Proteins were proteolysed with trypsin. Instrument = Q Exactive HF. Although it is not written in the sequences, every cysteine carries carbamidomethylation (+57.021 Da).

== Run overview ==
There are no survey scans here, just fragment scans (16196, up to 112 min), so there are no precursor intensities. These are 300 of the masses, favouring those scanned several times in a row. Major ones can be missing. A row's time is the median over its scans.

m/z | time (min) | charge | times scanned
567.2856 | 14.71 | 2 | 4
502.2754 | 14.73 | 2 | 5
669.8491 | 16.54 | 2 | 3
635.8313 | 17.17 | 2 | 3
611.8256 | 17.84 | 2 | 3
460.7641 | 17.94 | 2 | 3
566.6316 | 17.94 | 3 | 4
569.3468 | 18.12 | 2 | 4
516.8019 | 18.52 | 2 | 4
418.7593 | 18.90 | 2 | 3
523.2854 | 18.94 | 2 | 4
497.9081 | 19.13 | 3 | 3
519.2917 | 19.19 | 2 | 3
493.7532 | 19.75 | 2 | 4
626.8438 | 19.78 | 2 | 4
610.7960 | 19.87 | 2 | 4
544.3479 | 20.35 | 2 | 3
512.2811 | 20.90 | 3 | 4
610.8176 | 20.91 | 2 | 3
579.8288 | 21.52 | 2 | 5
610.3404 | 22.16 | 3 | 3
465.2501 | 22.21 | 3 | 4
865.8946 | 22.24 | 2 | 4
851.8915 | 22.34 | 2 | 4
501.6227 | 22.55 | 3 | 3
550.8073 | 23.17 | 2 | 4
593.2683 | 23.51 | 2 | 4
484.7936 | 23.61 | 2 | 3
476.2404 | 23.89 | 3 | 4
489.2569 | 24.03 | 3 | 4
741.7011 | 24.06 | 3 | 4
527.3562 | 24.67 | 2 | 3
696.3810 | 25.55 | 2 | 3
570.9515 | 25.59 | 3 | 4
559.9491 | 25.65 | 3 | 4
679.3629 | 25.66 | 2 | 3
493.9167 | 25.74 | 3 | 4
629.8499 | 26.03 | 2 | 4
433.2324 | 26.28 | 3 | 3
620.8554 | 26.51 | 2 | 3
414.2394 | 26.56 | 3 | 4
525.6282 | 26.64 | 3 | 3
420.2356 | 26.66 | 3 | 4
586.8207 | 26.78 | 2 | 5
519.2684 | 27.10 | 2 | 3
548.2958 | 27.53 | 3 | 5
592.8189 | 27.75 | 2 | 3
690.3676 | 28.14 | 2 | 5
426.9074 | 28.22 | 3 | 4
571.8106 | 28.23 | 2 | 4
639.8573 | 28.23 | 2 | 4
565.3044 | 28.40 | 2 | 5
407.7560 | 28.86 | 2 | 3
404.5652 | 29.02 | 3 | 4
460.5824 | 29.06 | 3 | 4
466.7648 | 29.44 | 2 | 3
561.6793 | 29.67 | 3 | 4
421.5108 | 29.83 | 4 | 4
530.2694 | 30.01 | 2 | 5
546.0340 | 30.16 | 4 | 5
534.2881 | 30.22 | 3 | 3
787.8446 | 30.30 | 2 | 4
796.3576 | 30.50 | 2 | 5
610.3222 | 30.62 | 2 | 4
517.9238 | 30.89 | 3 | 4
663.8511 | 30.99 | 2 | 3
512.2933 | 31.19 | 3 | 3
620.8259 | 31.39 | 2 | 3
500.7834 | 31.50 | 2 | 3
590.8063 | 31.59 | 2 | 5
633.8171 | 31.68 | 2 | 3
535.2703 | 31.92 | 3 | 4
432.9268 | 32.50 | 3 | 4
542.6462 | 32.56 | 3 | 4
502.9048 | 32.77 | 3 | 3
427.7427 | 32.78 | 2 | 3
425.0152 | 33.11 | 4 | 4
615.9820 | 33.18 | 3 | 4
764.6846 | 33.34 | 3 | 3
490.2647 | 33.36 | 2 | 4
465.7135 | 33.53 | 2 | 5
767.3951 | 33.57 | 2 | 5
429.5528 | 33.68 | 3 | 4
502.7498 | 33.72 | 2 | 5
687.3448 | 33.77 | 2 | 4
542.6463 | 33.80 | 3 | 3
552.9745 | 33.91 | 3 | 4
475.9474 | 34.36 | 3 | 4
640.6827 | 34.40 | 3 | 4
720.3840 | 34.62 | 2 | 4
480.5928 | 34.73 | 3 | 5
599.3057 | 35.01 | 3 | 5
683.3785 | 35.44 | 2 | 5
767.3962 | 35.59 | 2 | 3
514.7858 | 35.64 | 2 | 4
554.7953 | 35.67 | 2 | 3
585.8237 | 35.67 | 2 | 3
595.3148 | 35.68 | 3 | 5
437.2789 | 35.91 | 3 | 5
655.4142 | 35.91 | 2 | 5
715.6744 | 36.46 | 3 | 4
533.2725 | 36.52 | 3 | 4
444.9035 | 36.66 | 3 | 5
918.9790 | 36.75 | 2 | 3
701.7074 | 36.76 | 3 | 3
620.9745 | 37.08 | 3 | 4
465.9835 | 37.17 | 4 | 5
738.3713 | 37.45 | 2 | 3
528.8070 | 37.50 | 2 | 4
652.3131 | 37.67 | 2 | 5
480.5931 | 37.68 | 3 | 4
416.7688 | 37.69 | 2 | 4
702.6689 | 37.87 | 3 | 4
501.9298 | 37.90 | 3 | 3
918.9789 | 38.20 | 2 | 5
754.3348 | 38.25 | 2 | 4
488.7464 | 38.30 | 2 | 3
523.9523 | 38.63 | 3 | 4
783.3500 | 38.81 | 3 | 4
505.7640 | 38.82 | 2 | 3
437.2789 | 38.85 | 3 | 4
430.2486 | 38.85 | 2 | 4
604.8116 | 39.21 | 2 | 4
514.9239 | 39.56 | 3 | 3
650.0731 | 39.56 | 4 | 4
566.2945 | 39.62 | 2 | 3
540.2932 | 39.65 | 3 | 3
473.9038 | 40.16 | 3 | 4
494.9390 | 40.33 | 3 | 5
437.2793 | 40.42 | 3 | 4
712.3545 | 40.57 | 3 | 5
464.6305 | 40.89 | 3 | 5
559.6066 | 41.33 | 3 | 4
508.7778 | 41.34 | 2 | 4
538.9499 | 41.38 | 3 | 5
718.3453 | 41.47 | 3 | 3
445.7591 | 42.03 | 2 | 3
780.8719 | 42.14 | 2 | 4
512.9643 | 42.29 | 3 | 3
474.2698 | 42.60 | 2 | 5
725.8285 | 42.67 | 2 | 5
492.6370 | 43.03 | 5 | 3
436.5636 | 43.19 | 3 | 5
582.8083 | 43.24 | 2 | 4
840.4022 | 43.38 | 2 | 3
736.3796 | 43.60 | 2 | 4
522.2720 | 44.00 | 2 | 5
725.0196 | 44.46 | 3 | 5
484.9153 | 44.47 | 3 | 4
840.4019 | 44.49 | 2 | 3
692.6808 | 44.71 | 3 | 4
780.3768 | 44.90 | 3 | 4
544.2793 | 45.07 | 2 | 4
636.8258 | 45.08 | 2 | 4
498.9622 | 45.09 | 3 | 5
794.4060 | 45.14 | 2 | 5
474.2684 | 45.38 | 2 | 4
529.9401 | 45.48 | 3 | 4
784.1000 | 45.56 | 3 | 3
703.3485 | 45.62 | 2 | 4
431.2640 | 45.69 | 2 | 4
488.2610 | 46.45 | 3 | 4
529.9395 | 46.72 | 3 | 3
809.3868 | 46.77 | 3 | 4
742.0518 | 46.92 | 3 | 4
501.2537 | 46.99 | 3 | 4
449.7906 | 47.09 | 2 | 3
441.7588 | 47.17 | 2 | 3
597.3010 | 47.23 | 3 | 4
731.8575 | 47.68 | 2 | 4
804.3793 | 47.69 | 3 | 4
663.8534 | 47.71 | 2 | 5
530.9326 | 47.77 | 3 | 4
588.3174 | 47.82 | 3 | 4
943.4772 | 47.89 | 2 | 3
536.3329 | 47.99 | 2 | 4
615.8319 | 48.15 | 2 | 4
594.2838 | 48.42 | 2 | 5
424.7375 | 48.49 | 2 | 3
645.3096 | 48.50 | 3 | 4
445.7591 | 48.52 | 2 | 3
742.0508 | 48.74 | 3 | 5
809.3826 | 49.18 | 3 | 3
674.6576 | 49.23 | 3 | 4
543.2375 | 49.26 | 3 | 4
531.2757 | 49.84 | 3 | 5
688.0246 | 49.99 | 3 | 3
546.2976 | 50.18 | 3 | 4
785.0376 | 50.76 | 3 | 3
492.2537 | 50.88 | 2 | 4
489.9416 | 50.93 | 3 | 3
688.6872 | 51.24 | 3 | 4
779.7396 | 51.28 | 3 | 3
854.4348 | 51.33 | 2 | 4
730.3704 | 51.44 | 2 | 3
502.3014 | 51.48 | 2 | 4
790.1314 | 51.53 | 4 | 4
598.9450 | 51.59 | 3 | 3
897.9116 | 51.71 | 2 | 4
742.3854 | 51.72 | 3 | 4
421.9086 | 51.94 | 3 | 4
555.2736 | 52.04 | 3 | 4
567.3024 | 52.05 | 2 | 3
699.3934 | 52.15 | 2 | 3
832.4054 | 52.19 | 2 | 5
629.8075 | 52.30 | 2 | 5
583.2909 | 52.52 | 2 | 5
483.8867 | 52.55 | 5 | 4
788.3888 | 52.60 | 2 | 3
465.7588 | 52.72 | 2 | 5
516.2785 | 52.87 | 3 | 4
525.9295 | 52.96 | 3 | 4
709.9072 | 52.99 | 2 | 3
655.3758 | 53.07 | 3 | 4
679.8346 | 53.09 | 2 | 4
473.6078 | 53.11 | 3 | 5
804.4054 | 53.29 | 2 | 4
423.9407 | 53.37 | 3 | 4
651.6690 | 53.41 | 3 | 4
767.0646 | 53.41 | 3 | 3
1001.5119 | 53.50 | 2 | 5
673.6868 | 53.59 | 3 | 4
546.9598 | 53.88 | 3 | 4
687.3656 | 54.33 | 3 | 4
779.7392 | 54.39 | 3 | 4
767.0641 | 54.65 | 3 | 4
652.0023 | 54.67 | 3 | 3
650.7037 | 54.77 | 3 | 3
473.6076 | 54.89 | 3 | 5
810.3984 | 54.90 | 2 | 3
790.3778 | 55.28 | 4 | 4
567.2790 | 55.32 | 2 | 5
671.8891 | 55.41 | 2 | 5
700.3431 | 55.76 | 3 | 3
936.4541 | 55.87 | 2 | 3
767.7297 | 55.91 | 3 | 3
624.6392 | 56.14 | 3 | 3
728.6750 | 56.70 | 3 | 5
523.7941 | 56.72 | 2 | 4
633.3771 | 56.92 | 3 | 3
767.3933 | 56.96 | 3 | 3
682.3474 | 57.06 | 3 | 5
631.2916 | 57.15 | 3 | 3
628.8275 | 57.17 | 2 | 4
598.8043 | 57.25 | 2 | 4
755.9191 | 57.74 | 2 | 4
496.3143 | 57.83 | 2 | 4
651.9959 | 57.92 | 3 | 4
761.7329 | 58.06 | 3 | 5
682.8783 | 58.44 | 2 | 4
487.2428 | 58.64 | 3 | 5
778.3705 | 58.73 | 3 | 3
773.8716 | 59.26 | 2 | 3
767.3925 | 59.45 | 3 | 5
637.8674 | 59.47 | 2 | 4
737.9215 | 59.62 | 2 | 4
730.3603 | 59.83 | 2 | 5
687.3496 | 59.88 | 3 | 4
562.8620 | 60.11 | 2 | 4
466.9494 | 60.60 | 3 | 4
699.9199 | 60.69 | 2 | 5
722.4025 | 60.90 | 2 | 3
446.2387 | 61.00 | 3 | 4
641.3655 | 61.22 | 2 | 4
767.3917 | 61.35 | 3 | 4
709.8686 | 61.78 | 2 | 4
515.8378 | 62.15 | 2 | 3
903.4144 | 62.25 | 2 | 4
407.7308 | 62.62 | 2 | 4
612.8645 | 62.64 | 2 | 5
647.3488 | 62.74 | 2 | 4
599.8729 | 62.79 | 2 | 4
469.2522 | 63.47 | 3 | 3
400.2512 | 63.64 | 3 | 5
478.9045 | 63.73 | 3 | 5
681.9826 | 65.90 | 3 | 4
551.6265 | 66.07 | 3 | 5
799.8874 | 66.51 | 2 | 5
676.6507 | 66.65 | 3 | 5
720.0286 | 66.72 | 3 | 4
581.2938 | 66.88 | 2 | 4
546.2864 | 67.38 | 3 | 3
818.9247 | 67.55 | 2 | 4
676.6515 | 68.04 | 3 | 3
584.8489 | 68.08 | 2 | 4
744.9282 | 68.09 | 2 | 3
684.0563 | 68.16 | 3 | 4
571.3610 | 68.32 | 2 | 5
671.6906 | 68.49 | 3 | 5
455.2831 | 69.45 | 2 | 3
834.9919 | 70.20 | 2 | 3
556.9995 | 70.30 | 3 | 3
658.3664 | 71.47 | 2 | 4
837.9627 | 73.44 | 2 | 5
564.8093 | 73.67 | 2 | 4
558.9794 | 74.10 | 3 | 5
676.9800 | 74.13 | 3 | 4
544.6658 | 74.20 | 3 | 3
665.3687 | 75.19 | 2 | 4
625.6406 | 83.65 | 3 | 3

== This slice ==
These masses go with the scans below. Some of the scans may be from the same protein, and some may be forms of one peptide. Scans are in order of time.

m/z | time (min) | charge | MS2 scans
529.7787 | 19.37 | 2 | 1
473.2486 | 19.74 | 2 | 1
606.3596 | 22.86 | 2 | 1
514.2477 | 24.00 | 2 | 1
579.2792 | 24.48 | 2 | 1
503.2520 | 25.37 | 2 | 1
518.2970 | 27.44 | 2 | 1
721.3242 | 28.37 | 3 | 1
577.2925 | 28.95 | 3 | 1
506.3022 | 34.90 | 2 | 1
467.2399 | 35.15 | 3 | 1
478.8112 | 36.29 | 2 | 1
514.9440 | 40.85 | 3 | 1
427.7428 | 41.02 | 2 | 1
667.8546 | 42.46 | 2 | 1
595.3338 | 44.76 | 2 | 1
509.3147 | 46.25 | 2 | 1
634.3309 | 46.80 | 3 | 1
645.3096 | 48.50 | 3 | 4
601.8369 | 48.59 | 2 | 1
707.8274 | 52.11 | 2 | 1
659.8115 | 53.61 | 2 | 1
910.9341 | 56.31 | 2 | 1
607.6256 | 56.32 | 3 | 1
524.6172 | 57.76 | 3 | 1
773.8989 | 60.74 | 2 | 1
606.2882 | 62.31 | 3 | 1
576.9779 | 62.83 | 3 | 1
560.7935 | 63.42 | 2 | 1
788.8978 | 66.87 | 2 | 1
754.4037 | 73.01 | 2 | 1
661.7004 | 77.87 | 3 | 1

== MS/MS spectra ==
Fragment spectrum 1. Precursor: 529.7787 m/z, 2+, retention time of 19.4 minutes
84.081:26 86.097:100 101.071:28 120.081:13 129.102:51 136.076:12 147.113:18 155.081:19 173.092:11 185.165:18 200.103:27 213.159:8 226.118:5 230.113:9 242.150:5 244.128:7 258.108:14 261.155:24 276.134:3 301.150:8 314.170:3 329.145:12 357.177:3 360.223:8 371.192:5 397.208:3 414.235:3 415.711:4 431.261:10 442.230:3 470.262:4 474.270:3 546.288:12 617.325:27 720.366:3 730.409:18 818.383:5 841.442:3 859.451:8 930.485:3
Fragment ions:
* 147.113 = y1
* 261.155 = y2
* 360.223 = y3
* 431.261 = y4
* 546.288 = y5
* 617.325 = y6
* 730.409 = y7
* 859.451 = y8
* 930.485 = y9
* 200.103 = b3
* 329.145 = b4
* 442.230 = b5
* 129.102 = y1-H2O
* 244.128 = y2-NH3
* 414.235 = y4-NH3
* 841.442 = y8-H2O
* 101.071 = a2
* 301.150 = a4
* 258.108 = GAE internal
* 314.170 = AEL internal
* 357.177 = ADAV internal
* 371.192 = GAEL internal
* 84.081 = imm(K-NH3)
* 86.097 = imm(L/I)
Candidates, best first:
  AGAELADAVNK | high

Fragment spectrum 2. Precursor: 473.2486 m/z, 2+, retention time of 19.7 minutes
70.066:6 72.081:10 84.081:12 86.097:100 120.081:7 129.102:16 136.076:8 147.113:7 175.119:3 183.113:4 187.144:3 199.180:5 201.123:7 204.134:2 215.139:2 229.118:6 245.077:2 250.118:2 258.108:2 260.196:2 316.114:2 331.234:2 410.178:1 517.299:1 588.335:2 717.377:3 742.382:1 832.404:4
Fragment ions:
* 147.113 = y1
* 260.196 = y2
* 331.234 = y3
* 517.299 = y5
* 588.335 = y6
* 717.377 = y7
* 832.404 = y8
* 229.118 = b2
* 129.102 = y1-H2O
* 201.123 = a2
* 245.077 = DE internal
* 258.108 = AAD internal
* 316.114 = DEA internal
* 84.081 = imm(K-NH3)
* 86.097 = imm(L/I)
Candidates, best first:
  IDEAADALK | high

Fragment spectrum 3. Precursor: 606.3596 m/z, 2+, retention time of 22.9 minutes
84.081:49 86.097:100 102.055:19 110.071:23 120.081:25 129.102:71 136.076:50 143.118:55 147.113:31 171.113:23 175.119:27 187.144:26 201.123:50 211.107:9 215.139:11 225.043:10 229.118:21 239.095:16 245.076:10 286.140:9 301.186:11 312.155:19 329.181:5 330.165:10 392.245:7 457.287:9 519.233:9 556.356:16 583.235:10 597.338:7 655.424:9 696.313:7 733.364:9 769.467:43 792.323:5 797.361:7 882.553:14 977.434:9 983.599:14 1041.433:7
Fragment ions:
* 147.113 = y1
* 301.186 = y3
* 457.287 = y4
* 556.356 = y5
* 655.424 = y6
* 769.467 = y7
* 882.553 = y8
* 983.599 = y9
* 229.118 = b2
* 330.165 = b3
* 129.102 = y1-H2O
* 211.107 = b2-H2O
* 312.155 = b3-H2O
* 102.055 = a1
* 201.123 = a2
* 187.144 = TI-CO internal
* 215.139 = TI internal
* 329.181 = TIN internal
* 84.081 = imm(K-NH3)
* 86.097 = imm(L/I)
Candidates, best first:
  EVTINVVRPGK | high

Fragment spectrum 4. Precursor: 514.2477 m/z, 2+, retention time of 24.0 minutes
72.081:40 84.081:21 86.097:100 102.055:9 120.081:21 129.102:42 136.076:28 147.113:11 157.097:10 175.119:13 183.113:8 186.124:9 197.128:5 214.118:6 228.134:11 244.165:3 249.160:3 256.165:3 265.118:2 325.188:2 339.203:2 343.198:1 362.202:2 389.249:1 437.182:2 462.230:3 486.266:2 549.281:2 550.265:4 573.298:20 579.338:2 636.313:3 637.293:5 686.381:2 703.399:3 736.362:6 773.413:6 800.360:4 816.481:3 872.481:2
Fragment ions:
* 175.119 = y1
* 437.182 = y3
* 550.265 = y4
* 637.293 = y5
* 800.360 = y6
* 228.134 = b2
* 486.266 = y4-CH4SO
* 736.362 = y6-CH4SO
* 573.298 = b5-H2O
* 86.097 = imm(L/I)
* 136.076 = imm(Y)
Candidates, best first:
  LNYSLM(ox)DR | medium

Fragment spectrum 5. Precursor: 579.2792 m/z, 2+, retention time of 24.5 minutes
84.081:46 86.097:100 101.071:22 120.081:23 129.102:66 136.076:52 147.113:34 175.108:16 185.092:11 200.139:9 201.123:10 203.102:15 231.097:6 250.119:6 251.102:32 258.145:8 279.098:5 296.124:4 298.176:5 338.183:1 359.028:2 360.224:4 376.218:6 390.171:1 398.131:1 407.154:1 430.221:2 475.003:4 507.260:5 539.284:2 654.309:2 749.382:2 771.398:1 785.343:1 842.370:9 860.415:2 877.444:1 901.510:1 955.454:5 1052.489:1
Fragment ions:
* 147.113 = y1
* 376.218 = y3
* 539.284 = y4
* 654.309 = y5
* 785.343 = y6
* 842.370 = y7
* 955.454 = y8
* 203.102 = b2
* 129.102 = y1-H2O
* 258.145 = y2-NH3
* 185.092 = b2-H2O
* 298.176 = b3-H2O
* 175.108 = a2
* 251.102 = DY-CO internal
* 279.098 = DY internal
* 84.081 = imm(K-NH3)
* 86.097 = imm(L/I)
* 101.071 = imm(Q)
* 136.076 = imm(Y)
Candidates, best first:
  TTLGMDYTQK | high

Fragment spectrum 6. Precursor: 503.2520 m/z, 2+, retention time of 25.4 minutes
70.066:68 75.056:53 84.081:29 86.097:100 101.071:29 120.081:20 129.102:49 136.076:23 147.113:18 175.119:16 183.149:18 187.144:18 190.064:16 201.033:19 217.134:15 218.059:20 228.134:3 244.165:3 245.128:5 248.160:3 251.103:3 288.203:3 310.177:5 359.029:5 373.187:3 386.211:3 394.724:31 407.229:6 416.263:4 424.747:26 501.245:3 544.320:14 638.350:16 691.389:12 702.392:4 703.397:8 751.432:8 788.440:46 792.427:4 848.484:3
Fragment ions:
* 175.119 = y1
* 288.203 = y2
* 416.263 = y3
* 544.320 = y4
* 691.389 = y5
* 788.440 = y6
* 394.724 = y6^2
* 218.059 = b2
* 386.211 = y6-NH3^2
* 190.064 = a2
* 217.134 = PF-CO internal
* 245.128 = PF internal
* 373.187 = PFQ internal
* 501.245 = PFQQ internal
* 70.066 = imm(P)
* 86.097 = imm(L/I)
* 101.071 = imm(Q)
* 120.081 = imm(F)
Candidates, best first:
  GCPFQQLR | high

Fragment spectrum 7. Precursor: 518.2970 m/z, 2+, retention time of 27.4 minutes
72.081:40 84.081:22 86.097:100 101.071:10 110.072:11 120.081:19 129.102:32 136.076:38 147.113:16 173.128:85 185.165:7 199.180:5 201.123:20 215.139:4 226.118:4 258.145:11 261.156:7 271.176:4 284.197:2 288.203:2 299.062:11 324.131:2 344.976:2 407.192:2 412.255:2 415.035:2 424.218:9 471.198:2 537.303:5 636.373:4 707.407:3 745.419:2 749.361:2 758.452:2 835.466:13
Fragment ions:
* 147.113 = y1
* 261.156 = y2
* 424.218 = y3
* 636.373 = y5
* 707.407 = y6
* 835.466 = y8
* 201.123 = b2
* 258.145 = b3
* 129.102 = y1-H2O
* 407.192 = y3-NH3
* 173.128 = a2
* 284.197 = ALV internal
* 72.081 = imm(V)
* 84.081 = imm(K-NH3)
* 86.097 = imm(L/I)
* 136.076 = imm(Y)
Candidates, best first:
  SLGAALVYNK | high

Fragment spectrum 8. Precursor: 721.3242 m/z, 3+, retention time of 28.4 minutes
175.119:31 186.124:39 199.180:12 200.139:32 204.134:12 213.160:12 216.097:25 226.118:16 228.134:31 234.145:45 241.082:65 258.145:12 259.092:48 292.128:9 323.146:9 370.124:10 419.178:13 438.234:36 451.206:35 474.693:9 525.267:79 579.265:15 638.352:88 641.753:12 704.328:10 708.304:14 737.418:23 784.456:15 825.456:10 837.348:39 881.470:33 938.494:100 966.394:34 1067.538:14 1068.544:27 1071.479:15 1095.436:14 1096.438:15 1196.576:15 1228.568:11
Fragment ions:
* 234.145 = y2
* 438.234 = y4
* 525.267 = y5
* 638.352 = y6
* 737.418 = y7
* 881.470 = y9
* 938.494 = y10
* 1067.538 = y11
* 1196.576 = y12
* 323.146 = b3
* 451.206 = b4
* 579.265 = b5
* 708.304 = b6
* 837.348 = b7
* 419.178 = b7^2
* 966.394 = b8
* 1095.436 = b9
* 474.693 = b8-H2O^2
* 213.160 = VL internal
* 241.082 = EE-H2O internal
* 258.145 = LSG internal
* 259.092 = EE internal
* 292.128 = SGF internal
* 1096.438 = b9 13C
Candidates, best first:
  GQHQQEEEEEGGSVLSGFSK | high

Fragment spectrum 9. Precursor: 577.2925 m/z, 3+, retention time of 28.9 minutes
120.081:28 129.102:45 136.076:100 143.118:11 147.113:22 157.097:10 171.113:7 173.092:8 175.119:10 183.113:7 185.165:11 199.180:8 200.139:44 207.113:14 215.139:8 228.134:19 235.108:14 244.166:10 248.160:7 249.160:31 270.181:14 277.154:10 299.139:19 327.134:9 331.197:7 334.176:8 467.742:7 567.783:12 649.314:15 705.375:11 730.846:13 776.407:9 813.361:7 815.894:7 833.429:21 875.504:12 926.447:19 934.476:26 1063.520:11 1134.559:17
Fragment ions:
* 147.113 = y1
* 331.197 = y3
* 705.375 = y6
* 776.407 = y7
* 833.429 = y8
* 934.476 = y9
* 467.742 = y9^2
* 1063.520 = y10
* 1134.559 = y11
* 567.783 = y11^2
* 649.314 = y12^2
* 730.846 = y13^2
* 815.894 = y15^2
* 157.097 = b2
* 270.181 = b3
* 129.102 = a2
* 143.118 = GL-CO internal
* 171.113 = GL internal
* 207.113 = YA-CO internal
* 235.108 = YA internal
* 249.160 = LY-CO internal
* 277.154 = LY internal
* 299.139 = YY-CO internal
* 327.134 = YY internal
* 334.176 = GLY internal
* 136.076 = imm(Y)
Candidates, best first:
  VGLYYAETGASMRPSK | high

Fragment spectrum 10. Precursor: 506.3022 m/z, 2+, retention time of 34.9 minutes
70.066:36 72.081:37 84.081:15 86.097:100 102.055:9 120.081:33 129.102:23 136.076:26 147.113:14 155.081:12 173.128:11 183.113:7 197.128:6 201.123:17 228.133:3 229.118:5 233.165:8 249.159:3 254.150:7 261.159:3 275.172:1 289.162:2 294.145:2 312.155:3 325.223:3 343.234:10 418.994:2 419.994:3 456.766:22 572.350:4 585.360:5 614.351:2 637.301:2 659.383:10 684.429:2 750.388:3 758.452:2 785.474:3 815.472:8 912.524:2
Fragment ions:
* 289.162 = y2
* 572.350 = y5
* 659.383 = y6
* 758.452 = y7
* 815.472 = y8
* 912.524 = y9
* 456.766 = y9^2
* 197.128 = b2
* 254.150 = b3
* 155.081 = PG internal
* 228.133 = LN internal
* 70.066 = imm(P)
* 72.081 = imm(V)
* 86.097 = imm(L/I)
Candidates, best first:
  VPGVSGILNR | high

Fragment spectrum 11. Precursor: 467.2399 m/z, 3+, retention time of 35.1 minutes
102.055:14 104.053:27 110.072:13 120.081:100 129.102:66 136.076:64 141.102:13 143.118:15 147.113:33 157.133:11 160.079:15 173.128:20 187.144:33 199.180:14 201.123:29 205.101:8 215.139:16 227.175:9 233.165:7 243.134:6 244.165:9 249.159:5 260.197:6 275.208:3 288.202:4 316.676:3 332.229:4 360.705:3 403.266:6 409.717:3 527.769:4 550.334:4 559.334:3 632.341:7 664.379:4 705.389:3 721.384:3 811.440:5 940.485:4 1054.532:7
Fragment ions:
* 147.113 = y1
* 275.208 = y2
* 332.229 = y3
* 403.266 = y4
* 550.334 = y5
* 664.379 = y6
* 811.440 = y7
* 940.485 = y8
* 1054.532 = y9
* 527.769 = y9^2
* 129.102 = y1-H2O
* 205.101 = a2
* 102.055 = imm(E)
* 104.053 = imm(M)
* 120.081 = imm(F)
Candidates, best first:
  MTINEFNFAGKK | high

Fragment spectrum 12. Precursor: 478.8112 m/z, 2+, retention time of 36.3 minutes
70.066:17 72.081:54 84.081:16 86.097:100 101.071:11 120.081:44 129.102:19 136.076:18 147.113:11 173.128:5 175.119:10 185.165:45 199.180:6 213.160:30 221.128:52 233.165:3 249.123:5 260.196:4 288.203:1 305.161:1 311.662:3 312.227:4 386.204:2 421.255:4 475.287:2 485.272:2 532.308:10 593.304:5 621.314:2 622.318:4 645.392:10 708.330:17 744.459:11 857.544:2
Fragment ions:
* 147.113 = y1
* 260.196 = y2
* 475.287 = y5
* 532.308 = y6
* 645.392 = y7
* 744.459 = y8
* 857.544 = y9
* 213.160 = b2
* 312.227 = b3
* 129.102 = y1-H2O
* 185.165 = a2
* 72.081 = imm(V)
* 84.081 = imm(K-NH3)
* 86.097 = imm(L/I)
Candidates, best first:
  VLVLGSGALK | fairly high

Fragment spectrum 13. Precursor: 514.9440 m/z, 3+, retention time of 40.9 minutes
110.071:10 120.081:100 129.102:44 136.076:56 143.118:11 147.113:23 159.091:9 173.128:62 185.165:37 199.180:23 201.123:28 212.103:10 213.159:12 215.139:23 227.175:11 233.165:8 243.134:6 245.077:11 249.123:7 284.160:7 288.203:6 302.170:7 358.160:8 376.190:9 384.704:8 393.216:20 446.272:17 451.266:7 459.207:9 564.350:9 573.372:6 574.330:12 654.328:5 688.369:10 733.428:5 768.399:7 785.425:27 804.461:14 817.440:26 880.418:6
Fragment ions:
* 288.203 = y2
* 446.272 = y4
* 574.330 = y5
* 688.369 = y6
* 785.425 = y7
* 393.216 = y7^2
* 201.123 = b2
* 302.170 = b3
* 768.399 = y7-NH3
* 384.704 = y7-NH3^2
* 284.160 = b3-H2O
* 173.128 = a2
* 358.160 = LED internal
* 459.207 = TLED internal
Candidates, best first:
  SLTLEDVPNQGTIR | high

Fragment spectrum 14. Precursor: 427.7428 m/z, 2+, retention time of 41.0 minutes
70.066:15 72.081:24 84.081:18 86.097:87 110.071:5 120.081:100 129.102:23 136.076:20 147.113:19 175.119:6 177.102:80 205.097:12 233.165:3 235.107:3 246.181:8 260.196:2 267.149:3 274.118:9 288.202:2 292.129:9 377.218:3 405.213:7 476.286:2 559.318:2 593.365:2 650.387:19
Fragment ions:
* 147.113 = y1
* 246.181 = y2
* 593.365 = y5
* 650.387 = y6
* 205.097 = b2
* 129.102 = y1-H2O
* 177.102 = a2
* 235.107 = SF internal
* 274.118 = FGS-H2O internal
* 292.129 = FGS internal
* 405.213 = GSFI internal
* 72.081 = imm(V)
* 84.081 = imm(K-NH3)
* 86.097 = imm(L/I)
* 120.081 = imm(F)
Candidates, best first:
  GFGSFIVK | very low
  GFGTFVVK | very low

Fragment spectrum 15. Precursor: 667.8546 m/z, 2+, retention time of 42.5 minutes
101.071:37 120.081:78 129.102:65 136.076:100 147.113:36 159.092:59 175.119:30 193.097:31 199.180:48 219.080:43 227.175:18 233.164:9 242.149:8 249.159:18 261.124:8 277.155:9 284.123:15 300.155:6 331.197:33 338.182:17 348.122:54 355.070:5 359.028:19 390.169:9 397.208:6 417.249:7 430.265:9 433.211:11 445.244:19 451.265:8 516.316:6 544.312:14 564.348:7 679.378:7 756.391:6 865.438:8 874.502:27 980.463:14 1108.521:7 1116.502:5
Fragment ions:
* 175.119 = y1
* 451.265 = y3
* 564.348 = y4
* 679.378 = y5
* 865.438 = y7
* 980.463 = y8
* 1108.521 = y9
* 227.175 = b2
* 199.180 = a2
* 101.071 = imm(Q)
* 136.076 = imm(Y)
Candidates, best first:
  ILQDADDIYIR | high

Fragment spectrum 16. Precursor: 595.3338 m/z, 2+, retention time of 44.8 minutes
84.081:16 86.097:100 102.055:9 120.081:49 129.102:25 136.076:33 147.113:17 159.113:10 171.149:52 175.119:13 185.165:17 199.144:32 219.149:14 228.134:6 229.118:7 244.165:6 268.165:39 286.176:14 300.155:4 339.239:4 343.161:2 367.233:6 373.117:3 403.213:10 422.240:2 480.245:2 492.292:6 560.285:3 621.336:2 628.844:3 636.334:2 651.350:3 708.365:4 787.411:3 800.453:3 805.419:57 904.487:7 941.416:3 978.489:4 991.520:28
Fragment ions:
* 175.119 = y1
* 492.292 = y4
* 621.336 = y5
* 708.365 = y6
* 805.419 = y7
* 403.213 = y7^2
* 904.487 = y8
* 991.520 = y9
* 199.144 = b2
* 286.176 = b3
* 787.411 = y7-H2O
* 268.165 = b3-H2O
* 367.233 = b4-H2O
* 171.149 = a2
* 300.155 = EGL internal
* 86.097 = imm(L/I)
* 102.055 = imm(E)
* 120.081 = imm(F)
Candidates, best first:
  VVSVPSEGLFR | high

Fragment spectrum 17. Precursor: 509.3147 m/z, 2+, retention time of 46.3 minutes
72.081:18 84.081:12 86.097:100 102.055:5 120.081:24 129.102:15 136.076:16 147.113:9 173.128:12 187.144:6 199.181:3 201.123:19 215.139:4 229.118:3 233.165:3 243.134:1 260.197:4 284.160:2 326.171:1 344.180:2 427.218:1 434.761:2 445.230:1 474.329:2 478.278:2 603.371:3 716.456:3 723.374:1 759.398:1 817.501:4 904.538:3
Fragment ions:
* 147.113 = y1
* 260.197 = y2
* 474.329 = y4
* 603.371 = y5
* 716.456 = y6
* 817.501 = y7
* 904.538 = y8
* 201.123 = b2
* 129.102 = y1-H2O
* 284.160 = b3-H2O
* 173.128 = a2
* 187.144 = TL-CO internal
* 215.139 = TL internal
* 243.134 = LE internal
* 326.171 = TLE-H2O internal
* 344.180 = TLE internal
* 445.230 = TLET internal
* 84.081 = imm(K-NH3)
* 86.097 = imm(L/I)
* 102.055 = imm(E)
Candidates, best first:
  LSTLETILK | high

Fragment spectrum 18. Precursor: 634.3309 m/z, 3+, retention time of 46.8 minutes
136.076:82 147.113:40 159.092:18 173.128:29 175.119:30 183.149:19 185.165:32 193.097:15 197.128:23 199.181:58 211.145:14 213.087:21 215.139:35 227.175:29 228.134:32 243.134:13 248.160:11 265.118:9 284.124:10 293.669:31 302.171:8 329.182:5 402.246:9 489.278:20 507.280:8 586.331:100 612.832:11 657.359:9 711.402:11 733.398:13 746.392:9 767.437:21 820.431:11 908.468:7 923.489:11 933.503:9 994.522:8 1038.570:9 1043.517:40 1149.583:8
Fragment ions:
* 175.119 = y1
* 402.246 = y4
* 489.278 = y5
* 586.331 = y6
* 293.669 = y6^2
* 733.398 = y7
* 820.431 = y8
* 227.175 = b2
* 711.402 = b6
* 923.489 = b8
* 994.522 = b9
* 199.181 = a2
* 228.134 = GGI internal
* 284.124 = PDA internal
Candidates, best first:
  LLVQQEPDASSFPSGGIR | high

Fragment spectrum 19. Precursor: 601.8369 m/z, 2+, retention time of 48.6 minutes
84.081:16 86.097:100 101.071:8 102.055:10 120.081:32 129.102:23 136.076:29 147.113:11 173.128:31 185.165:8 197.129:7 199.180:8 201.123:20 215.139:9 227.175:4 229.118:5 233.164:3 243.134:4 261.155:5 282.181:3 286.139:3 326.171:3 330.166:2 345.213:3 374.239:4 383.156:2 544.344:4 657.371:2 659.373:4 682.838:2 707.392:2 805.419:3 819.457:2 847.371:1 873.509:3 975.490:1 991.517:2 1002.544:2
Fragment ions:
* 147.113 = y1
* 261.155 = y2
* 374.239 = y3
* 544.344 = y5
* 659.373 = y6
* 873.509 = y8
* 1002.544 = y9
* 201.123 = b2
* 330.166 = b3
* 129.102 = y1-H2O
* 173.128 = a2
* 197.129 = TI-H2O internal
* 199.180 = IL-CO internal
* 215.139 = TI internal
* 227.175 = IL internal
* 229.118 = ID internal
* 243.134 = LE internal
* 286.139 = IDG internal
* 84.081 = imm(K-NH3)
* 86.097 = imm(L/I)
* 102.055 = imm(E)
Candidates, best first:
  SLETIDGILNK | fairly high

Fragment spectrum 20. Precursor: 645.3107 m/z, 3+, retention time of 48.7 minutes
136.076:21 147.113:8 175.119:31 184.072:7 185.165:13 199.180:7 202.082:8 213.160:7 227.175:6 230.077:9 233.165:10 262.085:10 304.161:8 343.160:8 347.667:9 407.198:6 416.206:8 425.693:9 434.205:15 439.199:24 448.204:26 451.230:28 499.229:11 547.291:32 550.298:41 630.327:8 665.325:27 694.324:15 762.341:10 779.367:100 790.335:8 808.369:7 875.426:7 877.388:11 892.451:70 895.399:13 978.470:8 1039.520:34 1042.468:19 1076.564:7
Fragment ions:
* 175.119 = y1
* 304.161 = y2
* 451.230 = y3
* 892.451 = y7
* 1039.520 = y8
* 808.369 = b7
* 895.399 = b8
* 448.204 = b8^2
* 1042.468 = b9
* 434.205 = y3-NH3
* 547.291 = y4-NH3
* 875.426 = y7-NH3
* 877.388 = b8-H2O
* 439.199 = b8-H2O^2
* 978.470 = b9-CH4SO
* 202.082 = ND-CO internal
* 230.077 = ND internal
* 343.160 = NDL internal
Candidates, best first:
  KSMNIM(ox)SSFVNDLFER | low
  KSM(ox)NIMSSFVNDLFER | low

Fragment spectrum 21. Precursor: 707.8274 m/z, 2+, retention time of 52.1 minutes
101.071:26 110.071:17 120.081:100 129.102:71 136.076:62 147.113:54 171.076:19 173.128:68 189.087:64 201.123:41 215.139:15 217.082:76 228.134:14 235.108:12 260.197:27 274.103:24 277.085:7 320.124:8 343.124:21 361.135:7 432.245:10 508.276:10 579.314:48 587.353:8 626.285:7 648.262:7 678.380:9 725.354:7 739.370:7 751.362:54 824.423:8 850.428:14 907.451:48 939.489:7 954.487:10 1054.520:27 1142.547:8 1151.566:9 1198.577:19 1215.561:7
Fragment ions:
* 147.113 = y1
* 260.197 = y2
* 432.245 = y4
* 579.314 = y5
* 751.362 = y7
* 850.428 = y8
* 907.451 = y9
* 1054.520 = y10
* 1198.577 = y12
* 217.082 = b2
* 274.103 = b3
* 361.135 = b4
* 129.102 = y1-H2O
* 343.124 = b4-H2O
* 189.087 = a2
* 235.108 = SF internal
* 320.124 = GDF internal
* 120.081 = imm(F)
Candidates, best first:
  SEGSFGVGDFGDLK | high

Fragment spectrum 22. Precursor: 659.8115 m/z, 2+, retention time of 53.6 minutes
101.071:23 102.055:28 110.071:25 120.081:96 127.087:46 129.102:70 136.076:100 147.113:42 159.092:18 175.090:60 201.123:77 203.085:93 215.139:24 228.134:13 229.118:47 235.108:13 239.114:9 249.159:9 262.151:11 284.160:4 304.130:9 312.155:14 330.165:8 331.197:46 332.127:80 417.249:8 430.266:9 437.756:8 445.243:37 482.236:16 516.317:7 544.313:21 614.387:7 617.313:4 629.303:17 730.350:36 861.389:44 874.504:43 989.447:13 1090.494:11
Fragment ions:
* 262.151 = y2
* 482.236 = y4
* 629.303 = y5
* 730.350 = y6
* 861.389 = y7
* 989.447 = y8
* 1090.494 = y9
* 229.118 = b2
* 330.165 = b3
* 312.155 = b3-H2O
* 201.123 = a2
* 101.071 = imm(Q)
* 120.081 = imm(F)
* 136.076 = imm(Y)
Candidates, best first:
  DLTQMTFGYSR | high

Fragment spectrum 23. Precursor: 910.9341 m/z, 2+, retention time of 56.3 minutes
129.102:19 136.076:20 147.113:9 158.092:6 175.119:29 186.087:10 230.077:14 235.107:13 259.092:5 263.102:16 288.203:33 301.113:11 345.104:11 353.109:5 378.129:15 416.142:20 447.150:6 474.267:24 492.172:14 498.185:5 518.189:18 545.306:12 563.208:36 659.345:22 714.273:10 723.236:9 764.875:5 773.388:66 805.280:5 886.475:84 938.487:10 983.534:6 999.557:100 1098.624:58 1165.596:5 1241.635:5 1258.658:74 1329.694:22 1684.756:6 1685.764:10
Fragment ions:
* 175.119 = y1
* 288.203 = y2
* 474.267 = y4
* 545.306 = y5
* 659.345 = y6
* 773.388 = y7
* 886.475 = y8
* 999.557 = y9
* 1098.624 = y10
* 1258.658 = y11
* 1329.694 = y12
* 263.102 = b2
* 378.129 = b3
* 492.172 = b4
* 563.208 = b5
* 723.236 = b6
* 158.092 = y1-NH3
* 1241.635 = y11-NH3
* 805.280 = b7-NH3
* 235.107 = a2
* 186.087 = NA internal
* 230.077 = DN internal
* 301.113 = DNA internal
* 345.104 = DDN internal
* 416.142 = DDNA internal
Candidates, best first:
  FDDNACVLLNNAGELR | low
  FDDNACVLLNNAGEIR | low

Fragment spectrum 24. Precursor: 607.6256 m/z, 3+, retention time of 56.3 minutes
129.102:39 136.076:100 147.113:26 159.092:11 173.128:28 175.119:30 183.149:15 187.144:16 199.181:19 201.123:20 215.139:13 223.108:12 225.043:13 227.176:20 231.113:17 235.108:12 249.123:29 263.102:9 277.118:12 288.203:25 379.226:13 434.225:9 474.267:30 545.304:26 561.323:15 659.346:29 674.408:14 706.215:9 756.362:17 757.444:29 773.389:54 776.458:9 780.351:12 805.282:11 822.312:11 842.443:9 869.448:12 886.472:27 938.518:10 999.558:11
Fragment ions:
* 175.119 = y1
* 288.203 = y2
* 474.267 = y4
* 545.304 = y5
* 659.346 = y6
* 773.389 = y7
* 886.472 = y8
* 999.558 = y9
* 263.102 = b2
* 822.312 = b7
* 756.362 = y7-NH3
* 869.448 = y8-NH3
* 706.215 = b6-NH3
* 805.282 = b7-NH3
* 235.108 = a2
Candidates, best first:
  FDDNACVLLNNAGELR | low
  FDDNACVLLNNAGEIR | low

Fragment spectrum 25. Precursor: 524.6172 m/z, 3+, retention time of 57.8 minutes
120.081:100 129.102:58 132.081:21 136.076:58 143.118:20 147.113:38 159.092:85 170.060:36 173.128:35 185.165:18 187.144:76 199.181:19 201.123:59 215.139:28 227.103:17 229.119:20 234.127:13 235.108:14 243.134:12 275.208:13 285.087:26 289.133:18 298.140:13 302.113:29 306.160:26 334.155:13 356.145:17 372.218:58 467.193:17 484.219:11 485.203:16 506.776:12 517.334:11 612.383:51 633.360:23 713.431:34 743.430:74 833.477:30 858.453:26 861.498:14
Fragment ions:
* 147.113 = y1
* 275.208 = y2
* 517.334 = y4
* 743.430 = y6
* 372.218 = y6^2
* 858.453 = y7
* 302.113 = b2
* 129.102 = y1-H2O
* 484.219 = b4-H2O
* 356.145 = PEE internal
* 159.092 = imm(W)
Candidates, best first:
  WDLSLVDPEELKK | high

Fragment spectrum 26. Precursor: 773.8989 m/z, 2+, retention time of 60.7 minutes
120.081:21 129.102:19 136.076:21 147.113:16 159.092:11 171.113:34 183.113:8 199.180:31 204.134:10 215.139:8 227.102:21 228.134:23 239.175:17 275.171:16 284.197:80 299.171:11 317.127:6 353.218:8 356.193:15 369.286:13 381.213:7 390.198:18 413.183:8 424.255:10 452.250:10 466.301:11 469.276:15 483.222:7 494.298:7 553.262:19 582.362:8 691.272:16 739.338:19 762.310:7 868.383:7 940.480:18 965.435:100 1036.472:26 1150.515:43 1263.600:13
Fragment ions:
* 147.113 = y1
* 204.134 = y2
* 275.171 = y3
* 390.198 = y4
* 553.262 = y5
* 739.338 = y6
* 868.383 = y7
* 965.435 = y8
* 483.222 = y8^2
* 1036.472 = y9
* 1150.515 = y10
* 1263.600 = y11
* 171.113 = b2
* 284.197 = b3
* 582.362 = b6
* 129.102 = y1-H2O
* 494.298 = b5-NH3
* 227.102 = PQ(deam) internal
* 228.134 = IN internal
* 299.171 = INA internal
* 413.183 = PQ(deam)W internal
* 691.272 = PQ(deam)WYD internal
* 762.310 = PQ(deam)WYDA internal
* 136.076 = imm(Y)
* 159.092 = imm(W)
Candidates, best first:
  IGIINAPQ(deam)WYDAGK | high

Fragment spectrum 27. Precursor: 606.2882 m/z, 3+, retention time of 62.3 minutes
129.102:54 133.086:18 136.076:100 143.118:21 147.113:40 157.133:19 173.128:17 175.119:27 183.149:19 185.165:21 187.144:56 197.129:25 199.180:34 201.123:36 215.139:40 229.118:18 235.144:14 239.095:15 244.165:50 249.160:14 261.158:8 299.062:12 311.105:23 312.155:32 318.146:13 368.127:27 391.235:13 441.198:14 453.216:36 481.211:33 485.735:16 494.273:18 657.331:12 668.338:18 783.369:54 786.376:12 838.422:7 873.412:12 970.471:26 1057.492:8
Fragment ions:
* 147.113 = y1
* 244.165 = y2
* 391.235 = y3
* 668.338 = y5
* 783.369 = y6
* 311.105 = b2
* 368.127 = b3
* 481.211 = b4
* 129.102 = y1-H2O
* 453.216 = a4
* 312.155 = PVD internal
* 318.146 = M(ox)GI internal
* 441.198 = PVDE internal
* 136.076 = imm(Y)
Candidates, best first:
  YM(ox)GIPVDEIDYNFPK | high

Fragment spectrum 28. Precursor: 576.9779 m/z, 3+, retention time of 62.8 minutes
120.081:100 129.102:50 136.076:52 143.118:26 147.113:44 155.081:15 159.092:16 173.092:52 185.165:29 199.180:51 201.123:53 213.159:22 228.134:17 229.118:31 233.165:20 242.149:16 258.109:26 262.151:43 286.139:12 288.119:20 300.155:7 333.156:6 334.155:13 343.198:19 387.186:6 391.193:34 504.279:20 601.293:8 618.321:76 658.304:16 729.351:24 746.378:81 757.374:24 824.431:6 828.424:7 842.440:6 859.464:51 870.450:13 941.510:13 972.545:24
Fragment ions:
* 262.151 = y2
* 391.193 = y3
* 504.279 = y4
* 618.321 = y5
* 746.378 = y6
* 859.464 = y7
* 972.545 = y8
* 258.109 = b3
* 658.304 = b7
* 757.374 = b8
* 870.450 = b9
* 601.293 = y5-NH3
* 729.351 = y6-NH3
* 842.440 = y7-NH3
* 173.092 = a2
* 185.165 = VL-CO internal
* 201.123 = EV-CO internal
* 213.159 = VL internal
* 228.134 = NL internal
* 229.118 = EV internal
* 242.149 = LQ internal
* 286.139 = GEV internal
* 288.119 = TGE internal
* 300.155 = EGI internal
* 387.186 = TGEV internal
Candidates, best first:
  AEGITGEVLLQNLESR | high

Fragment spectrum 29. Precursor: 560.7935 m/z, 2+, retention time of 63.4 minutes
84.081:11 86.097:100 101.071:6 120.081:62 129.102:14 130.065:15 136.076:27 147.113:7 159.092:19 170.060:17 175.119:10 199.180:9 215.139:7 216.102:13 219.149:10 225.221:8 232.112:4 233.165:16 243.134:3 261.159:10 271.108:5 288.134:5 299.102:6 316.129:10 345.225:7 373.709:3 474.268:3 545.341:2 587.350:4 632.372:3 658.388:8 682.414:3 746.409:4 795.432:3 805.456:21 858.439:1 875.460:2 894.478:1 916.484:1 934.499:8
Fragment ions:
* 175.119 = y1
* 345.225 = y3
* 474.268 = y4
* 587.350 = y5
* 658.388 = y6
* 805.456 = y7
* 934.499 = y8
* 316.129 = b2
* 916.484 = y8-H2O
* 288.134 = a2
* 215.139 = LE-CO internal
* 243.134 = LE internal
* 86.097 = imm(L/I)
* 120.081 = imm(F)
* 159.092 = imm(W)
Candidates, best first:
  WEFALEGLR | high

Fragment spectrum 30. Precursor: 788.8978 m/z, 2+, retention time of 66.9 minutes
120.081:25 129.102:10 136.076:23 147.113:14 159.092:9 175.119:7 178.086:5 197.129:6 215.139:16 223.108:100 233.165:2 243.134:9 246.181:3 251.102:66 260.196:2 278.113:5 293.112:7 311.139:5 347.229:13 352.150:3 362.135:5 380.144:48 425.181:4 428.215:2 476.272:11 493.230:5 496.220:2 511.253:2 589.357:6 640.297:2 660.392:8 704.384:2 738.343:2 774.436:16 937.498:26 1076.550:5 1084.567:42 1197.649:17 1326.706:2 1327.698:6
Fragment ions:
* 147.113 = y1
* 246.181 = y2
* 347.229 = y3
* 476.272 = y4
* 589.357 = y5
* 660.392 = y6
* 774.436 = y7
* 937.498 = y8
* 1084.567 = y9
* 1197.649 = y10
* 251.102 = b2
* 380.144 = b3
* 493.230 = b4
* 640.297 = b5
* 129.102 = y1-H2O
* 362.135 = b3-H2O
* 223.108 = a2
* 352.150 = a3
* 215.139 = EI-CO internal
* 243.134 = EI internal
* 278.113 = YN internal
* 293.112 = YE internal
* 311.139 = FY internal
* 425.181 = FYN internal
* 428.215 = NALE internal
* 496.220 = FYNA internal
* 120.081 = imm(F)
* 136.076 = imm(Y)
Candidates, best first:
  SYEIFYNALETVK | high

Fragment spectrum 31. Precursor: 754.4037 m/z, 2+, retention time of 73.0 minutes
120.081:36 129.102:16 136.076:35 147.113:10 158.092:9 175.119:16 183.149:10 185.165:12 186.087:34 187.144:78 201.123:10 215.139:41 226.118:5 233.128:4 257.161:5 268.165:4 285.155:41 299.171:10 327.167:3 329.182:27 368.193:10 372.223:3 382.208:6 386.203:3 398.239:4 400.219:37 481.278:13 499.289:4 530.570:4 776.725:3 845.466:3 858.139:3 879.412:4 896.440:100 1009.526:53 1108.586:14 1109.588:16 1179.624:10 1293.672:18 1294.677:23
Fragment ions:
* 175.119 = y1
* 896.440 = y7
* 1009.526 = y8
* 1108.586 = y9
* 1179.624 = y10
* 1293.672 = y11
* 215.139 = b2
* 329.182 = b3
* 400.219 = b4
* 499.289 = b5
* 158.092 = y1-NH3
* 879.412 = y7-NH3
* 382.208 = b4-H2O
* 481.278 = b5-H2O
* 187.144 = a2
* 372.223 = a4
* 186.087 = NA internal
* 285.155 = NAV internal
* 299.171 = INA internal
* 398.239 = INAV internal
* 120.081 = imm(F)
* 136.076 = imm(Y)
* 1109.588 = y9 13C
* 1294.677 = y11 13C
Candidates, best first:
  TINAVIPYFGWAR | fairly high

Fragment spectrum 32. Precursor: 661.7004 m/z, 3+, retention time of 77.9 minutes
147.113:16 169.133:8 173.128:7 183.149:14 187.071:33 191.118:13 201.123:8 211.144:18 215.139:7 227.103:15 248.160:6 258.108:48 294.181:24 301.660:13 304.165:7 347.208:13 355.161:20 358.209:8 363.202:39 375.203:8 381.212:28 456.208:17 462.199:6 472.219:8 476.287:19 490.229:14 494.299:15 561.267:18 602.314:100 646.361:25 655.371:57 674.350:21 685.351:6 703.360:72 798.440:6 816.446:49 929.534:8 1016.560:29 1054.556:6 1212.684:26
Fragment ions:
* 147.113 = y1
* 248.160 = y2
* 602.314 = y5
* 301.660 = y5^2
* 703.360 = y6
* 816.446 = y7
* 929.534 = y8
* 1016.560 = y9
* 1212.684 = y11
* 655.371 = y12^2
* 187.071 = b2
* 258.108 = b3
* 462.199 = b5
* 561.267 = b6
* 674.350 = b7
* 1054.556 = b11
* 358.209 = y3-H2O
* 685.351 = y6-H2O
* 798.440 = y7-H2O
* 646.361 = y12-H2O^2
* 173.128 = SI-CO internal
* 183.149 = LP-CO internal
* 201.123 = SI internal
* 211.144 = LP internal
* 215.139 = LT internal
* 227.103 = PE internal
* 294.181 = PPV internal
* 304.165 = FGV internal
* 355.161 = PEQ internal
* 375.203 = AFGV internal
* 381.212 = PPVS internal
* 456.208 = TPEQ internal
* 494.299 = PPVSI internal
Candidates, best first:
  ADAFGVLPPVSILTPEQTK | high

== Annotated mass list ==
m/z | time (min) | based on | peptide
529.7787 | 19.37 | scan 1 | AGAELADAVNK
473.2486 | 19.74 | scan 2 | IDEAADALK
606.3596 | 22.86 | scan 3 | EVTINVVRPGK
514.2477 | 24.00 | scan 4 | LNYSLM(ox)DR (uncertain)
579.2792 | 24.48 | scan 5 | TTLGMDYTQK
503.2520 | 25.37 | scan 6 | GCPFQQLR
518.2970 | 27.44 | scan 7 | SLGAALVYNK
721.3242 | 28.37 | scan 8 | GQHQQEEEEEGGSVLSGFSK
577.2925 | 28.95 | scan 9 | VGLYYAETGASMRPSK
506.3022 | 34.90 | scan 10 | VPGVSGILNR
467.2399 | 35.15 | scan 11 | MTINEFNFAGKK
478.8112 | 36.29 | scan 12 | VLVLGSGALK
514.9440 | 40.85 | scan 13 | SLTLEDVPNQGTIR
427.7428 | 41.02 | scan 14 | GFGSFIVK (only a guess)
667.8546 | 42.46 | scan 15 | ILQDADDIYIR
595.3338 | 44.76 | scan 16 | VVSVPSEGLFR
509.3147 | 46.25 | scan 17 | LSTLETILK
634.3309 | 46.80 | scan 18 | LLVQQEPDASSFPSGGIR
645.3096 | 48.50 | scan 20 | KSMNIM(ox)SSFVNDLFER (site uncertain)
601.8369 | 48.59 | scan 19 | SLETIDGILNK
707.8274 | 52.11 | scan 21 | SEGSFGVGDFGDLK
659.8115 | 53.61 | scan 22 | DLTQMTFGYSR
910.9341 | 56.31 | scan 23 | FDDNACVLLNNAGELR (I or L uncertain)
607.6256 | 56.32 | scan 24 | FDDNACVLLNNAGELR (I or L uncertain)
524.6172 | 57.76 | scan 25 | WDLSLVDPEELKK
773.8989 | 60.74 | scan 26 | IGIINAPQ(deam)WYDAGK
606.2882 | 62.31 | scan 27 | YM(ox)GIPVDEIDYNFPK
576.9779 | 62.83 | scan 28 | AEGITGEVLLQNLESR
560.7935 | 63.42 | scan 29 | WEFALEGLR
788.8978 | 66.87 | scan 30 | SYEIFYNALETVK
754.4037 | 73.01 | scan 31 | TINAVIPYFGWAR
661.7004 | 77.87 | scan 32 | ADAFGVLPPVSILTPEQTK